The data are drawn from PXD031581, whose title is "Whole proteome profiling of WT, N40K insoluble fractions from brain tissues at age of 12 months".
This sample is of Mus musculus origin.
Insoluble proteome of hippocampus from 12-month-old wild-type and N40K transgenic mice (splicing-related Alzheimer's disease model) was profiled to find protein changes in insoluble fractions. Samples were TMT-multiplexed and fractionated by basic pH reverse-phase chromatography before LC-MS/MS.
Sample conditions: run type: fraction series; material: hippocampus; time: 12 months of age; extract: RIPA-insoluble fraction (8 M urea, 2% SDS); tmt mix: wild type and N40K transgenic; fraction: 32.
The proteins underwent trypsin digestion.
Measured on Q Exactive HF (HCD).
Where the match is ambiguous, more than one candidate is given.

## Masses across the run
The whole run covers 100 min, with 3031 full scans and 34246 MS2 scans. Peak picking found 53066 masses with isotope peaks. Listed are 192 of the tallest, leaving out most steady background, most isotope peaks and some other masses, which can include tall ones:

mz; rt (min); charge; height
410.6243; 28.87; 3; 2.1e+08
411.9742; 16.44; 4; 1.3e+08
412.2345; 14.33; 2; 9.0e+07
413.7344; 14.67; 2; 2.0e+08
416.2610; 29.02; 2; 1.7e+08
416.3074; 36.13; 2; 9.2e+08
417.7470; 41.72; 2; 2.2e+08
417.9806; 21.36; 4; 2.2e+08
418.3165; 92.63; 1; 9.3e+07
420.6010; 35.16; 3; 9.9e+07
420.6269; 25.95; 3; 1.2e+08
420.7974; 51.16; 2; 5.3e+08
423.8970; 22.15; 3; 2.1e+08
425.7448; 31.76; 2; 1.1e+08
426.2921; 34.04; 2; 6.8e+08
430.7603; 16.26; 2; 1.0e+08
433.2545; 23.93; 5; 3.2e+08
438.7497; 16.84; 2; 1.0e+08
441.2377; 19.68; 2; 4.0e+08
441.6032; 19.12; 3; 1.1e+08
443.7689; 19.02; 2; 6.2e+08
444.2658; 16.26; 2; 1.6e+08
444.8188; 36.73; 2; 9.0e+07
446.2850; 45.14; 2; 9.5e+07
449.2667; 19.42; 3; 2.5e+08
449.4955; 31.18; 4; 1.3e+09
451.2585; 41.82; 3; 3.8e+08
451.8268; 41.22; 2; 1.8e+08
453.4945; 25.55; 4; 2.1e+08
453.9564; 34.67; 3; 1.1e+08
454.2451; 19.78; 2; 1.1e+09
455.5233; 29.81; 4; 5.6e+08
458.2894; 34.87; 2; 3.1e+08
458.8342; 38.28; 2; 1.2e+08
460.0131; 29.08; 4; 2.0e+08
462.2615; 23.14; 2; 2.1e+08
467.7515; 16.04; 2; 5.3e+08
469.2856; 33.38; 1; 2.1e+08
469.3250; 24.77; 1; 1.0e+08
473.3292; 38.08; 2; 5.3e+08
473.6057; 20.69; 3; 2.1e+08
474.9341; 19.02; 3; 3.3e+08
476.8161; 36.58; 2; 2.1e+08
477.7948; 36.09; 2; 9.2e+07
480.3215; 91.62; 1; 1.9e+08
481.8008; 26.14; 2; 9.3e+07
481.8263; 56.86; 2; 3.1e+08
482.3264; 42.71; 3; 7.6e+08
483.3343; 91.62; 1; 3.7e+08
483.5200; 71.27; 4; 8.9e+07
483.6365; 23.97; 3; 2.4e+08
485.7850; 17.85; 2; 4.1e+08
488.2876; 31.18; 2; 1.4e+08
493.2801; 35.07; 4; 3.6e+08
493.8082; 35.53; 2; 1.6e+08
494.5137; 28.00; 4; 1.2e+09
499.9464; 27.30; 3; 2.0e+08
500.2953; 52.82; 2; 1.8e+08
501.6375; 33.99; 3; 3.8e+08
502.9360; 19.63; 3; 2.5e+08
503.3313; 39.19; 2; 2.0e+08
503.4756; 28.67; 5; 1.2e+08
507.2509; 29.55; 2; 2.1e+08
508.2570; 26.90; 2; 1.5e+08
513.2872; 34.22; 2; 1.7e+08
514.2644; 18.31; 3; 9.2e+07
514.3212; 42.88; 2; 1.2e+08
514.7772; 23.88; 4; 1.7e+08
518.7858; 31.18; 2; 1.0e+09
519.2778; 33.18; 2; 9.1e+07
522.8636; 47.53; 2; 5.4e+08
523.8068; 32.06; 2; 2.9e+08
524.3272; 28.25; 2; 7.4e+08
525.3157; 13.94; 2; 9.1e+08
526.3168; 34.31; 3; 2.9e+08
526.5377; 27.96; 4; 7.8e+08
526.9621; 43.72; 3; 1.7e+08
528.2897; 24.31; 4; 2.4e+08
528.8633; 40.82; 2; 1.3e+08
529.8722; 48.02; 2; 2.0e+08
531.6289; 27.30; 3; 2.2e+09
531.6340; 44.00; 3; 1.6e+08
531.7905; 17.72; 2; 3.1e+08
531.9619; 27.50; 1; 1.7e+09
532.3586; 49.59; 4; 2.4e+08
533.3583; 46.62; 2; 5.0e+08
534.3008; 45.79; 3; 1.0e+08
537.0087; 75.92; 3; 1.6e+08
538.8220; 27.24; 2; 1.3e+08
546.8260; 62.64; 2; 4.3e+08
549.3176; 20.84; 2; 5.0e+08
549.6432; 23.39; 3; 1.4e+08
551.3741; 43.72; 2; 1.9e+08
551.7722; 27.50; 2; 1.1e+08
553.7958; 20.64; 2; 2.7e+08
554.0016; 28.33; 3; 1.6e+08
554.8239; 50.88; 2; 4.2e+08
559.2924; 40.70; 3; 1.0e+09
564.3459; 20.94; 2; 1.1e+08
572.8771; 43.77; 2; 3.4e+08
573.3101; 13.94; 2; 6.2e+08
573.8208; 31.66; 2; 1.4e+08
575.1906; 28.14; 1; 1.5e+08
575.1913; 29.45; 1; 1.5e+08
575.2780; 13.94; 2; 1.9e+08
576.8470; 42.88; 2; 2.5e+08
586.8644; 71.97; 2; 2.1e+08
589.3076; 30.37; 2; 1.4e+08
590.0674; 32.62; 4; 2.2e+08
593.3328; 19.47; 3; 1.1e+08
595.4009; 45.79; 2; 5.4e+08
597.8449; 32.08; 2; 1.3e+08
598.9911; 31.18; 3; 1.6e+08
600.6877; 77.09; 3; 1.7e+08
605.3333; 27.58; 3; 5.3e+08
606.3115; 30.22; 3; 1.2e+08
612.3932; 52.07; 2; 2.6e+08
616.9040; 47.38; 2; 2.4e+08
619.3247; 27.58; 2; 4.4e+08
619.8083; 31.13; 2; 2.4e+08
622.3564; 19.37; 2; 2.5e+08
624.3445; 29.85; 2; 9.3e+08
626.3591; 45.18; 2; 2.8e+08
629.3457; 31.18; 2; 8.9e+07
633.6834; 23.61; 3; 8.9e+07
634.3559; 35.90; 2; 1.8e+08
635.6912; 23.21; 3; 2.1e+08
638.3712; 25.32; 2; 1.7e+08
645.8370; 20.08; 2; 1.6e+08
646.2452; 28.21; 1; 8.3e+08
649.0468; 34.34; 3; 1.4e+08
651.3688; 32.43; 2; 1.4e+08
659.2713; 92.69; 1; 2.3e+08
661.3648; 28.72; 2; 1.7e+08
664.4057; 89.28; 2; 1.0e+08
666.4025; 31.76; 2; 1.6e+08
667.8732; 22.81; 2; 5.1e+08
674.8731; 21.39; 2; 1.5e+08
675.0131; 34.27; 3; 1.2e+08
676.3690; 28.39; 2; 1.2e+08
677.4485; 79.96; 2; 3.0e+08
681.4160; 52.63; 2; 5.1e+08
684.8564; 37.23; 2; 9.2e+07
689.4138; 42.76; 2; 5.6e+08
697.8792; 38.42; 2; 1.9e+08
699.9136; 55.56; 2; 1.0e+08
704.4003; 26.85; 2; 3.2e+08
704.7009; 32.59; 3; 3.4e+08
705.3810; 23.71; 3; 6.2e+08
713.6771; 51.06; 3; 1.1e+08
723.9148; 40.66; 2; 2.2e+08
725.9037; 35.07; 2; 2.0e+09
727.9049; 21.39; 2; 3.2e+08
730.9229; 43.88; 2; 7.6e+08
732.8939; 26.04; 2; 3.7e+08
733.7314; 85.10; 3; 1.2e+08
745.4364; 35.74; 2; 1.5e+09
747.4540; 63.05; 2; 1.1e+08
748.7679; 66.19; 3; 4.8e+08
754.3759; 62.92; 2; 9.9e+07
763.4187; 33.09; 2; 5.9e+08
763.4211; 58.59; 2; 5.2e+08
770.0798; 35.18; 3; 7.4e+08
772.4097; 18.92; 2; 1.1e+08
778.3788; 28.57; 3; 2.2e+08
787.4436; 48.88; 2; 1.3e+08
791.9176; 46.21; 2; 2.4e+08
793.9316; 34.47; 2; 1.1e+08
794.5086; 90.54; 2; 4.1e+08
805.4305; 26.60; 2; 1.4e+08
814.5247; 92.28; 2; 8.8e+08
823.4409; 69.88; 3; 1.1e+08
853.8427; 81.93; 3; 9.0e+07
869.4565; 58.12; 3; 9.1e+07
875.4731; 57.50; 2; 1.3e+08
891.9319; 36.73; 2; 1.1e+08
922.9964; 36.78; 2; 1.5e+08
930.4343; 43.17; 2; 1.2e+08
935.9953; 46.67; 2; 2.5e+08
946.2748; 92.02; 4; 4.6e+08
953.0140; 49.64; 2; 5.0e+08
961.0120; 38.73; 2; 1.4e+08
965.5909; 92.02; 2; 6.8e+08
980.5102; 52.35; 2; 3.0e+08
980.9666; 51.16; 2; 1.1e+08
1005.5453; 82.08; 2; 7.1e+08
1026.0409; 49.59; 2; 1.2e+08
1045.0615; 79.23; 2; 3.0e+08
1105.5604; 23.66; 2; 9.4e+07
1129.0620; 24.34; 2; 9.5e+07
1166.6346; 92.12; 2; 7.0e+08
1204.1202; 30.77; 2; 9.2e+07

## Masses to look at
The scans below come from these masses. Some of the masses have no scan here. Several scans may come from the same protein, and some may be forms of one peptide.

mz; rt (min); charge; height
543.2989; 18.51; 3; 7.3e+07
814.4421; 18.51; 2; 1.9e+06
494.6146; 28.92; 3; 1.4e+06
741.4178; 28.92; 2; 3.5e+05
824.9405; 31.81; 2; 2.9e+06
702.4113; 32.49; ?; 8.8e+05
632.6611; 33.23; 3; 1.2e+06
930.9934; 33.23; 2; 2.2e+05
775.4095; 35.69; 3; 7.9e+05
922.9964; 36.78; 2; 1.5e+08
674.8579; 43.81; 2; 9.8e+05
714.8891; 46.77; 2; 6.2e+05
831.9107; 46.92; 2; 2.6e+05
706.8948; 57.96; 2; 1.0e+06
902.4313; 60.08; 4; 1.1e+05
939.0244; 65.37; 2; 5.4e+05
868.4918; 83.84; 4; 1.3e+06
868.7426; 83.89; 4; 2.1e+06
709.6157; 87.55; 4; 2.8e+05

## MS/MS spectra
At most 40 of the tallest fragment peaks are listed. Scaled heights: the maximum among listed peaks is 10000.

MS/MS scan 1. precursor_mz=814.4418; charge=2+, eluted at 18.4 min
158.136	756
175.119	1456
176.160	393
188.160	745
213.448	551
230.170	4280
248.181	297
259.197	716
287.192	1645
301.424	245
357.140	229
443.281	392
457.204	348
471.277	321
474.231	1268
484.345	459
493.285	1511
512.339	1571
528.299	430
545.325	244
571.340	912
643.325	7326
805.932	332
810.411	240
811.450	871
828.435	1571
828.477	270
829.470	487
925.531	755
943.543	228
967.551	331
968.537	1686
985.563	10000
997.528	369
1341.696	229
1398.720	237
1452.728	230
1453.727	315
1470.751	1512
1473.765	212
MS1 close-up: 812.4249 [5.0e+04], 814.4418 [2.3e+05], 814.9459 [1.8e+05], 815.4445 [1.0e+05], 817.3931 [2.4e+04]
What each peak is: 175.119 is y1; 230.170 is whole tag; 259.197 is a1; 287.192 is b1; 357.140 is internal PSGD; 443.281 is a3; 457.204 is y4-NH3; 471.277 is b3; 474.231 is y4; 493.285 is y7++; 512.339 is internal PGK(+229.16); 528.299 is b4; 643.325 is b5; 805.932 is precursor-NH3++; 811.450 is internal PGK(+229.16)P(+15.99)GE; 967.551 is y7-H2O; 968.537 is y7-NH3; 985.563 is y7; 1341.696 is y11
ID: (+229.16)-GPSGDPGK(+229.16)P(+15.99)GER (fair, 70%); or anything else (speculative, 30%)

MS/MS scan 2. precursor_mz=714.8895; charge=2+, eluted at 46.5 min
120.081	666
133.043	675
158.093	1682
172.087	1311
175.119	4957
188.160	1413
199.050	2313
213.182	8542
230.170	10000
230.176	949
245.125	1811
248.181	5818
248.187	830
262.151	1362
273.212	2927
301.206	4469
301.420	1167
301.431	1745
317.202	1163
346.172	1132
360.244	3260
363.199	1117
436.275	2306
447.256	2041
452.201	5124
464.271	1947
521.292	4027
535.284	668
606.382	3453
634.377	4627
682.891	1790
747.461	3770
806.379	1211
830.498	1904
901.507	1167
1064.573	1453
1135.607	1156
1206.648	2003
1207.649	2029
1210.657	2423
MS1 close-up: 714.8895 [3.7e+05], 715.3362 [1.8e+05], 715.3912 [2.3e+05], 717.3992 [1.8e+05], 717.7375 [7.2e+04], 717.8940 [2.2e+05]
What each peak is: 158.093 is y1-NH3; 175.119 is y1; 230.170 is whole tag; 245.125 is y2-NH3; 262.151 is y2; 273.212 is a1; 301.206 is b1; 346.172 is y3-NH3; 363.199 is y3; 436.275 is a2; 464.271 is b2; 521.292 is b3; 535.284 is y5; 606.382 is a4; 634.377 is b4; 682.891 is precursor-CH4SO++; 747.461 is b5; 830.498 is b6-CH4SO; 901.507 is y9-CH4SO; 1064.573 is y10-CH4SO
ID: (+229.16)-AYGILM(+15.99)ATTSR (firm, 99%)

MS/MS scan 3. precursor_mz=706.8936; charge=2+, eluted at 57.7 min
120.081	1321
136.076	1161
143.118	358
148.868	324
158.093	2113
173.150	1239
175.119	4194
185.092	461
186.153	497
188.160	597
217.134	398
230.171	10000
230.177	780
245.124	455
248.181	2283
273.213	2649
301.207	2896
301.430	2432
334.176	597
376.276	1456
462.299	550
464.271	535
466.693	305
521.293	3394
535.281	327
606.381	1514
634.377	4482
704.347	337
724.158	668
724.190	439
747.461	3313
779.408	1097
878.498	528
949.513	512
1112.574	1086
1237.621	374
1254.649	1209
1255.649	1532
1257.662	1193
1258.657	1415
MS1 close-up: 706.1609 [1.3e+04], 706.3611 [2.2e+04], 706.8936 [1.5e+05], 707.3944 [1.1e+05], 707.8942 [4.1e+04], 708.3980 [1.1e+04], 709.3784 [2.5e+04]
Compared with scan 2, this peptide measures about 15.99 Da lighter. Recurring here: scan 2's b1, b2, b3, b4, b5, y1 and y5.
What each peak is: 136.076 is Y immonium; 158.093 is y1-NH3; 175.119 is y1; 230.171 is whole tag; 245.124 is y2-NH3; 273.213 is a1; 301.207 is b1; 334.176 is internal YGI; 464.271 is b2; 521.293 is b3; 535.281 is y5; 606.381 is a4; 634.377 is b4; 747.461 is b5; 779.408 is y7; 878.498 is b6; 949.513 is y9; 1112.574 is y10
ID: (+229.16)-AYGILMATTSR (firm, 99%)

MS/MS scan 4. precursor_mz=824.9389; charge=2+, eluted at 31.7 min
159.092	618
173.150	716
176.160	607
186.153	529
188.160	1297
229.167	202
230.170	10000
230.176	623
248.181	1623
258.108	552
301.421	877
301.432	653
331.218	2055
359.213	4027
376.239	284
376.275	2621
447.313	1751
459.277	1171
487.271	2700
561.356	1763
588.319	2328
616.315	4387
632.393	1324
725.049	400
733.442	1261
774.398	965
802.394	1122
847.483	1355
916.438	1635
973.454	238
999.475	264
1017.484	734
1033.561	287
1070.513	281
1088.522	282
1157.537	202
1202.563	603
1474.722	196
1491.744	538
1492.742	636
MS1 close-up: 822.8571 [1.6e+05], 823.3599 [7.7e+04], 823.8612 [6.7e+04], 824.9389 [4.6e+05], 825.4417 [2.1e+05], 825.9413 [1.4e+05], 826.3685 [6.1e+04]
What each peak is: 159.092 is W immonium; 230.170 is whole tag; 258.108 is internal QE; 331.218 is a1; 359.213 is b1; 376.275 is y1; 447.313 is y2; 459.277 is a2; 487.271 is b2; 561.356 is y3; 588.319 is a3; 616.315 is b3; 632.393 is y4; 733.442 is y5; 774.398 is a4; 802.394 is b4; 847.483 is y6; 916.438 is b5; 999.475 is b6-H2O; 1017.484 is b6; 1033.561 is y7; 1070.513 is b7-H2O; 1088.522 is b7; 1202.563 is b8
ID: (+229.16)-EQEWNTANAK(+229.16) (firm, 99%)

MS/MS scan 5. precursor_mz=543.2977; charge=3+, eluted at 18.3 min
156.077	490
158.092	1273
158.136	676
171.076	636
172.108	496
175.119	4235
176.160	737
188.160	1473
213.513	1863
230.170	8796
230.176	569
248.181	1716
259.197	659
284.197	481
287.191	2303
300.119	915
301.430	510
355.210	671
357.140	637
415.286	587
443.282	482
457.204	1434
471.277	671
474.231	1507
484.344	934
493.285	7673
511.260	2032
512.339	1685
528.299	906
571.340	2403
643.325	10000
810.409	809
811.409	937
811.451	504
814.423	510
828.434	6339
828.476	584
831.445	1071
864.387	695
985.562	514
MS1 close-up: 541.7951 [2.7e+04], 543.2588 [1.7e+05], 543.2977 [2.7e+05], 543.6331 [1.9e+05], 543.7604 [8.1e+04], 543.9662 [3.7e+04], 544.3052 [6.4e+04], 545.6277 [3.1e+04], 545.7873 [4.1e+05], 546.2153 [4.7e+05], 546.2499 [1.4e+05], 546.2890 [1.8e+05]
What each peak is: 158.092 is y1-NH3; 171.076 is internal P(+15.99)G; 175.119 is y1; 230.170 is whole tag; 259.197 is a1; 287.191 is b1; 300.119 is internal P(+15.99)GE; 357.140 is internal PSGD; 415.286 is internal GK(+229.16); 443.282 is a3; 457.204 is y4-NH3; 471.277 is b3; 474.231 is y4; 493.285 is y7++; 512.339 is internal PGK(+229.16); 528.299 is b4; 643.325 is b5; 811.451 is internal PGK(+229.16)P(+15.99)GE; 985.562 is y7
ID: (+229.16)-GPSGDPGK(+229.16)P(+15.99)GER (fair, 70%); or anything else (speculative, 30%)

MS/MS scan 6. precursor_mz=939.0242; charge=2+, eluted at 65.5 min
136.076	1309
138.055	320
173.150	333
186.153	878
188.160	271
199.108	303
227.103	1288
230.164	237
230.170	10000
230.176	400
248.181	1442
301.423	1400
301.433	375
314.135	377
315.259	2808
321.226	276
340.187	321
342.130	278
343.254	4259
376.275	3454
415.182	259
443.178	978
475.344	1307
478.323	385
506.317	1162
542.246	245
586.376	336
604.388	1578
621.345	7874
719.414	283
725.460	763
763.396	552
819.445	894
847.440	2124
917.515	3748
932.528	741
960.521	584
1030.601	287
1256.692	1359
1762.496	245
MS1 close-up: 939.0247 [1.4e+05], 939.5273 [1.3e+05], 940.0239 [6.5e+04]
What each peak is: 136.076 is Y immonium; 199.108 is internal PT; 227.103 is internal PE; 230.170 is whole tag; 314.135 is internal PTD; 315.259 is a1; 340.187 is internal PEI; 342.130 is internal DPE; 343.254 is b1; 376.275 is y1; 443.178 is internal PTDE; 475.344 is y2; 478.323 is a2; 506.317 is b2; 542.246 is internal PTDEV; 586.376 is y3-H2O; 604.388 is y3; 621.345 is b3; 719.414 is y4; 819.445 is a5; 847.440 is b5; 917.515 is y6; 932.528 is a6; 960.521 is b6; 1030.601 is y7; 1256.692 is y9
ID: (+229.16)-IYDPEIPTDEVK(+229.16) (firm, 99%)

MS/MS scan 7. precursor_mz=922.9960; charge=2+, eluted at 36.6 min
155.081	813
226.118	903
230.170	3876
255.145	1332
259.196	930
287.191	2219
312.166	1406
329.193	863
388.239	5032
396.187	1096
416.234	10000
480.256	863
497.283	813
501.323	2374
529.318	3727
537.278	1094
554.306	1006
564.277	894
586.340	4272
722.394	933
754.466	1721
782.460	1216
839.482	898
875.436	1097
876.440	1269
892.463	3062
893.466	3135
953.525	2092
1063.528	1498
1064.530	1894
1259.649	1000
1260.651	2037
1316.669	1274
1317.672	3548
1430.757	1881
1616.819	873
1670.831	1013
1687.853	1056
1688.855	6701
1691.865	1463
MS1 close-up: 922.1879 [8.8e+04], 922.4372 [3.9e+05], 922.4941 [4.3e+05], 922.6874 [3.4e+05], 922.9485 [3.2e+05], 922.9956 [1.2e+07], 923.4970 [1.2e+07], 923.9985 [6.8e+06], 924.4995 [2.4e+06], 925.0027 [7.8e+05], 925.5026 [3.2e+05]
What each peak is: 155.081 is internal GP; 226.118 is internal GPA; 230.170 is whole tag; 255.145 is y2-NH3; 259.196 is a1; 287.191 is b1; 312.166 is y3-NH3; 329.193 is y3; 388.239 is a2; 396.187 is internal P(+15.99)GPAG; 416.234 is b2; 480.256 is y5-NH3; 497.283 is y5; 501.323 is a3; 529.318 is b3; 537.278 is y6-NH3; 554.306 is y6; 586.340 is b4; 722.394 is y8; 754.466 is a6; 782.460 is b6; 839.482 is b7; 875.436 is y10-NH3; 892.463 is y10; 893.466 is y10 13C; 953.525 is b8; 1063.528 is y12; 1064.530 is y12 13C; 1259.649 is y14; 1316.669 is y15
ID: (+229.16)-GELGPVGNP(+15.99)GPAGPAGPR (fair, 75%); or anything else (speculative, 25%)

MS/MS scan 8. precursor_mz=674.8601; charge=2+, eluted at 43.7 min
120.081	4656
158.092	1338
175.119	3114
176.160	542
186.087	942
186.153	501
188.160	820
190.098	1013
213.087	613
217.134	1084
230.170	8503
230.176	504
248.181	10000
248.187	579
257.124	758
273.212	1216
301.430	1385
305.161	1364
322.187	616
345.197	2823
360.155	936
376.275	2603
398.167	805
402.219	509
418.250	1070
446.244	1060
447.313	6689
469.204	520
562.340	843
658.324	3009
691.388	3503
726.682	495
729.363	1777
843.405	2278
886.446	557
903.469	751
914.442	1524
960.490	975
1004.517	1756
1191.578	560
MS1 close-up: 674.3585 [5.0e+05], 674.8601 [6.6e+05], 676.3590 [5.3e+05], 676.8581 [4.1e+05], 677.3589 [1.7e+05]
What each peak is: 120.081 is F immonium; 158.092 is y1-NH3; 175.119 is y1; 186.087 is internal AN; 213.087 is internal PD; 230.170 is whole tag; 257.124 is internal ANA; 305.161 is y2-NH3; 322.187 is y2; 345.197 is b1; 398.167 is internal PDAN; 418.250 is a2; 446.244 is b2; 469.204 is internal PDANA; 658.324 is b4; 691.388 is y6; 729.363 is b5; 843.405 is b6; 886.446 is y8-NH3; 903.469 is y8; 914.442 is b7; 1004.517 is y9
ID: (+229.16)-DTPDANAIFR (firm, 99%)

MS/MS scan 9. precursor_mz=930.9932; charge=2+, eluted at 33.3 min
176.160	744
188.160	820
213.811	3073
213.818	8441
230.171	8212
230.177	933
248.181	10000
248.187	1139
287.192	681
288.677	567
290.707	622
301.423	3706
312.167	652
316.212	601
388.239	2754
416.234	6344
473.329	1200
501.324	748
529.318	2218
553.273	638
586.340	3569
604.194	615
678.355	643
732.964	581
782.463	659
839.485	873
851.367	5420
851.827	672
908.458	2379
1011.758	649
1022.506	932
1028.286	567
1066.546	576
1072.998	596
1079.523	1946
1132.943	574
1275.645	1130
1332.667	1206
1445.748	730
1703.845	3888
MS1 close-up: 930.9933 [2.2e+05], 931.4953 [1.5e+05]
What each peak is: 230.171 is whole tag; 287.192 is b1; 312.167 is y3-NH3; 388.239 is a2; 416.234 is b2; 501.324 is a3; 529.318 is b3; 553.273 is y6-NH3; 586.340 is b4; 782.463 is b6; 839.485 is b7; 908.458 is y10; 1022.506 is y11; 1079.523 is y12; 1275.645 is y14; 1332.667 is y15; 1445.748 is y16
ID: (+229.16)-GELGPVGNP(+15.99)GPAGP(+15.99)AGPR (speculative, 30%); or (+229.16)-GELGPVGNP(+15.99)GP(+15.99)AGPAGPR (speculative, 10%); or anything else (tentative, 60%)
The peaks do not settle the modification site.

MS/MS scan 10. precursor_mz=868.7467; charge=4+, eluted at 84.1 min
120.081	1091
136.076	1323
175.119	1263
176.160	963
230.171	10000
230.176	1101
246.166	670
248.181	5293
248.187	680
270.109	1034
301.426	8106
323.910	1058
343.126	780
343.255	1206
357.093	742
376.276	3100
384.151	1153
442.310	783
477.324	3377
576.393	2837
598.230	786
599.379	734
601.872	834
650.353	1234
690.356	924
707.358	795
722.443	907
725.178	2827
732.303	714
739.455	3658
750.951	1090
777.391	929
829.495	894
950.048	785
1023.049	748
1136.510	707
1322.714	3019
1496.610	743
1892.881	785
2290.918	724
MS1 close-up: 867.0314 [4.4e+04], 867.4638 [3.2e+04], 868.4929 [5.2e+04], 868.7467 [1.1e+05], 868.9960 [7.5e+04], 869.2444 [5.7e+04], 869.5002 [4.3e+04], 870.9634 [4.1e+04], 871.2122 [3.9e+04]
What each peak is: 120.081 is F immonium; 136.076 is Y immonium; 230.171 is whole tag; 270.109 is internal PGD; 376.276 is y1; 384.151 is internal PGDN; 477.324 is y2; 576.393 is y3; 601.872 is b8++; 722.443 is b11++; 739.455 is y4; 750.951 is b12++; 950.048 is b16++; 1322.714 is y10
ID: (+229.16)-GPK(+229.16)GLGFSIAGGVGNQHIPGDNSIYVTK(+229.16) at M+1 (good, 90%)

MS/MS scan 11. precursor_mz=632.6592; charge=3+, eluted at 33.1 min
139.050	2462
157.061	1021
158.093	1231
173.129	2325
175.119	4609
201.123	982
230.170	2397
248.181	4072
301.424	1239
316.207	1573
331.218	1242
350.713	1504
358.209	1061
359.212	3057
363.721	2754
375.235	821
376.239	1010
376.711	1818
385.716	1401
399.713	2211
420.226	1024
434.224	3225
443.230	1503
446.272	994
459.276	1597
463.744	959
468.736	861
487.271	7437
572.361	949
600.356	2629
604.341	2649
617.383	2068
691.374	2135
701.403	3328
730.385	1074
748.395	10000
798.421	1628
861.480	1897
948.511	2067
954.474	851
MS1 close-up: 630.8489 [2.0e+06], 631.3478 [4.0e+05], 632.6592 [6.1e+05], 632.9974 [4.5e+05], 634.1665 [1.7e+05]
What each peak is: 158.093 is y1-NH3; 173.129 is internal SL-CO; 175.119 is y1; 201.123 is internal SL; 230.170 is whole tag; 331.218 is a1; 358.209 is y3-NH3; 359.212 is b1; 375.235 is y3; 446.272 is y4; 459.276 is a2; 487.271 is b2; 572.361 is a3; 600.356 is b3; 604.341 is y6; 691.374 is y7; 730.385 is y8-H2O; 748.395 is y8; 861.480 is y9; 948.511 is y10
ID: (+229.16)-EQLM(+15.99)NSSLGSGTASLR (good, 90%)

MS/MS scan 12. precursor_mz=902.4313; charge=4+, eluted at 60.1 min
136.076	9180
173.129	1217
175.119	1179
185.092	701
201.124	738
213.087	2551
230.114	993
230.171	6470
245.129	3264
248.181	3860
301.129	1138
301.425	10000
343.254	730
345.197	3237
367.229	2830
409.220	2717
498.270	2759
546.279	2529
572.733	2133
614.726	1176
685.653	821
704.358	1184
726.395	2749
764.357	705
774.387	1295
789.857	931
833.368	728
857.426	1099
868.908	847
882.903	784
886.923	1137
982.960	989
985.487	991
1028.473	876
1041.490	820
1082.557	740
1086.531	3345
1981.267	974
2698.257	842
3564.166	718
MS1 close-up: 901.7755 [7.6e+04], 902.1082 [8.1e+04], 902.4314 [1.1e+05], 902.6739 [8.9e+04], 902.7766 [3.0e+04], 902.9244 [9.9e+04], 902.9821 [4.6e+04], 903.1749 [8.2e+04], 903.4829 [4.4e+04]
What each peak is: 136.076 is Y immonium; 175.119 is y1; 230.171 is whole tag; 345.197 is b1; 409.220 is y3; 546.279 is y4; 774.387 is y6; 789.857 is b13++; 833.368 is b14++; 857.426 is y7-CH4SO; 882.903 is b15++; 982.960 is b17++; 985.487 is y8-CH4SO; 1086.531 is y9-CH4SO
ID: (+229.16)-DWGSSSGSQGREDSVLSYETVTQM(+15.99)EVHYAR (good, 90%)

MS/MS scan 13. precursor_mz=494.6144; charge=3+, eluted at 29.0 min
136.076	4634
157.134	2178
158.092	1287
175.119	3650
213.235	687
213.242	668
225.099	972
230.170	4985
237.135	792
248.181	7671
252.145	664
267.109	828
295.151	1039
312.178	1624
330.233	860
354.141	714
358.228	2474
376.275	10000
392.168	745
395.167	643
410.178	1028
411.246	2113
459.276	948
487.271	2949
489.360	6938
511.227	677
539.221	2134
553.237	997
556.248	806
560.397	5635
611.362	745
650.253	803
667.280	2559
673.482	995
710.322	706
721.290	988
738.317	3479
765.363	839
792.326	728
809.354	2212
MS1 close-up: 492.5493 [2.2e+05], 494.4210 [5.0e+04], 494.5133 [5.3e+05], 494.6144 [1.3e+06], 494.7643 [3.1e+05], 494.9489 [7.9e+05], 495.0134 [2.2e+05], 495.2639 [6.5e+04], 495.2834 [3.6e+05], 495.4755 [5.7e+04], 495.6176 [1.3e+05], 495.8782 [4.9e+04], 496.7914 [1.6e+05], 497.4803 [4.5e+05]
What each peak is: 158.092 is a2; 225.099 is internal SH; 230.170 is whole tag; 267.109 is internal HE; 354.141 is internal SHE; 376.275 is y1; 392.168 is b4-H2O; 395.167 is internal HEQ; 410.178 is b4; 489.360 is y2; 511.227 is a5; 539.221 is b5; 560.397 is y3; 650.253 is b6-NH3; 667.280 is b6; 673.482 is y4; 710.322 is a7; 721.290 is b7-NH3; 738.317 is b7; 792.326 is b8-NH3; 809.354 is b8
ID: NASHEQAAIALK(+229.16) (firm, 99%)

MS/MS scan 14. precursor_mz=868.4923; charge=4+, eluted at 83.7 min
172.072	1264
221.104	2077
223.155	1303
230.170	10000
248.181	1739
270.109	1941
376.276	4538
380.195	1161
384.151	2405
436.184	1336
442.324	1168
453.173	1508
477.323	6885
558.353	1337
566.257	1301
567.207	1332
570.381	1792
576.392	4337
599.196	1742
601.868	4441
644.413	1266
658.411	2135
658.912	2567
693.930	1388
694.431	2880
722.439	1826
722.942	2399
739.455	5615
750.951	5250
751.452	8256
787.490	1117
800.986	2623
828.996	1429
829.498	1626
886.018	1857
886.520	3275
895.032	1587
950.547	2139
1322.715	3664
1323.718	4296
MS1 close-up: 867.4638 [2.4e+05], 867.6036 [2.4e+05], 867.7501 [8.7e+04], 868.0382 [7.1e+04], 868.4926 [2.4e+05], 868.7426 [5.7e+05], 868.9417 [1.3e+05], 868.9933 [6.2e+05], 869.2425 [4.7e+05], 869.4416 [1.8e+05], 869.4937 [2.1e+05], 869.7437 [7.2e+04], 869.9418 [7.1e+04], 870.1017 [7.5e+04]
What each peak is: 172.072 is internal GN; 230.170 is whole tag; 270.109 is internal PGD; 376.276 is y1; 384.151 is internal PGDN; 477.323 is y2; 558.353 is b7++; 576.392 is y3; 601.868 is b8++; 658.411 is b9++; 658.912 is b9++ 13C; 693.930 is b10++; 722.439 is b11++; 722.942 is b11++ 13C; 739.455 is y4; 750.951 is b12++; 751.452 is b12++ 13C; 828.996 is b14++; 829.498 is b14++ 13C; 886.018 is b15++; 886.520 is b15++ 13C; 1322.715 is y10; 1323.718 is y10 13C
ID: (+229.16)-GPK(+229.16)GLGFSIAGGVGNQHIPGDNSIYVTK(+229.16) (good, 90%)

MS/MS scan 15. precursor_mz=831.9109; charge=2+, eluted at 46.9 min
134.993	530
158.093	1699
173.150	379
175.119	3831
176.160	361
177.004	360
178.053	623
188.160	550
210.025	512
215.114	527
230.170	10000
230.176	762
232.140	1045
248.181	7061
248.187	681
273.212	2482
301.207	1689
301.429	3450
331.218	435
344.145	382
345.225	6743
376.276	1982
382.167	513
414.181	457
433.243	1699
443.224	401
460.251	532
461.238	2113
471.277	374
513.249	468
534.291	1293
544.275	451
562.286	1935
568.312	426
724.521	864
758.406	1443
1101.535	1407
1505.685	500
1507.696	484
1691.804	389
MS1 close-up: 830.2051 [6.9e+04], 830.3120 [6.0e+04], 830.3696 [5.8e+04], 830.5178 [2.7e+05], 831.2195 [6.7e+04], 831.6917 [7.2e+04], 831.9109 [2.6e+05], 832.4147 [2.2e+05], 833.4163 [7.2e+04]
What each peak is: 158.093 is y1-NH3; 175.119 is y1; 215.114 is y2-NH3; 230.170 is whole tag; 232.140 is y2; 273.212 is a1; 301.207 is b1; 344.145 is internal VED; 345.225 is y3; 414.181 is internal PVGC(+57.02); 433.243 is a2; 443.224 is b2-H2O; 460.251 is y4; 461.238 is b2; 513.249 is internal PVGC(+57.02)V; 534.291 is a3; 544.275 is b3-H2O; 562.286 is b3; 758.406 is b5; 1101.535 is y10
ID: (+229.16)-AC(+57.02)TPVGC(+57.02)VEDLGR (firm, 99%)

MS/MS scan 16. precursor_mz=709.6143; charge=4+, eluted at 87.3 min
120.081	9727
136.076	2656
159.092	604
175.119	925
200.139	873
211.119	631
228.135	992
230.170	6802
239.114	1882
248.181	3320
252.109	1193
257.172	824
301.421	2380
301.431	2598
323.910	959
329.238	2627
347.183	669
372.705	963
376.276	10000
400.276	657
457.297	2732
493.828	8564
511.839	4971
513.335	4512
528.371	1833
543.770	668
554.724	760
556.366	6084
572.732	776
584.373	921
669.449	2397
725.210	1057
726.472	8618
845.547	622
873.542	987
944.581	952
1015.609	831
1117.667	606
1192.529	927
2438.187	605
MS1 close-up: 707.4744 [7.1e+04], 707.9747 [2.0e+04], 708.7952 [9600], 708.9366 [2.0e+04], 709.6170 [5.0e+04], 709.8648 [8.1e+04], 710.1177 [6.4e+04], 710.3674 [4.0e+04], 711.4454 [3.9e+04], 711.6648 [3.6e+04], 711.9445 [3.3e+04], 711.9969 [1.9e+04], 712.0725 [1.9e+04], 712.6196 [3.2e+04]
What each peak is: 120.081 is F immonium; 136.076 is Y immonium; 200.139 is internal NL-CO; 211.119 is internal TH-CO; 228.135 is internal NL; 230.170 is whole tag; 239.114 is internal TH; 252.109 is internal HN; 257.172 is y2++; 329.238 is b1; 372.705 is y4++; 376.276 is y1; 400.276 is b2; 457.297 is b3; 513.335 is y2; 528.371 is a4; 556.366 is b4; 584.373 is y3; 669.449 is b5; 726.472 is b6; 845.547 is a7; 873.542 is b7; 944.581 is b8; 1015.609 is b9; 1192.529 is y8
ID: (+229.16)-VAGVLGFAATHNLYSMDDC(+57.02)AHK(+229.16) (firm, 99%)

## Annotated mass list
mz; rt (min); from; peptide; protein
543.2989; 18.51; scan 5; (+229.16)-GPSGDPGK(+229.16)P(+15.99)GER (uncertain); Col1a2, if the peptide is right
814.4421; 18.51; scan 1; (+229.16)-GPSGDPGK(+229.16)P(+15.99)GER (uncertain); Col1a2, if the peptide is right
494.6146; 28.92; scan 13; NASHEQAAIALK(+229.16); Dlg4
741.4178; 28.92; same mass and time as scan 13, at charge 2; NASHEQAAIALK(+229.16); Dlg4
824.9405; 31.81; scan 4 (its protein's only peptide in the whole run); (+229.16)-EQEWNTANAK(+229.16); Rimoc1 (rests on one peptide)
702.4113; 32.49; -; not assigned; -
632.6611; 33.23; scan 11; (+229.16)-EQLM(+15.99)NSSLGSGTASLR; Dlg4
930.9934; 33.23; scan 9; (+229.16)-GELGPVGNP(+15.99)GPAGP(+15.99)AGPR (only a guess); Col1a2, if the peptide is right
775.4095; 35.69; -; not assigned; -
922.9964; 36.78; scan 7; (+229.16)-GELGPVGNP(+15.99)GPAGPAGPR (uncertain); Col1a2, if the peptide is right
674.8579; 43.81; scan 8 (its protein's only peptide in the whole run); (+229.16)-DTPDANAIFR; Rasa2 (rests on one peptide)
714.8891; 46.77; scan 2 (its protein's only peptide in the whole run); (+229.16)-AYGILM(+15.99)ATTSR; Nrxn1 (rests on one peptide)
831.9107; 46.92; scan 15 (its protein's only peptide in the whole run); (+229.16)-AC(+57.02)TPVGC(+57.02)VEDLGR; Azi2 (rests on one peptide)
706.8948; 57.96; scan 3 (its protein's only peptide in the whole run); (+229.16)-AYGILMATTSR; Nrxn1 (rests on one peptide)
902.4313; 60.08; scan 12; (+229.16)-DWGSSSGSQGREDSVLSYETVTQM(+15.99)EVHYAR; Dlg4
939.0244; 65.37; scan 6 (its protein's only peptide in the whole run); (+229.16)-IYDPEIPTDEVK(+229.16); Znf638 (rests on one peptide)
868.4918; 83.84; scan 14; (+229.16)-GPK(+229.16)GLGFSIAGGVGNQHIPGDNSIYVTK(+229.16); Dlg4 (or a close relative)
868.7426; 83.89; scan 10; (+229.16)-GPK(+229.16)GLGFSIAGGVGNQHIPGDNSIYVTK(+229.16) at M+1; Dlg4 (or a close relative)
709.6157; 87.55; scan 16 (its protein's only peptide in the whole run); (+229.16)-VAGVLGFAATHNLYSMDDC(+57.02)AHK(+229.16); Scyl1 (rests on one peptide)

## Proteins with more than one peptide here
- Scans 10, 11, 12, 13 and 14: 4 peptides of Disks large homolog 4 (Dlg4, Q62108). These scans cover residues 166-193, 369-380, 409-424 and 506-535 of its 724 residues. 1 of the peptides could also come from a close relative.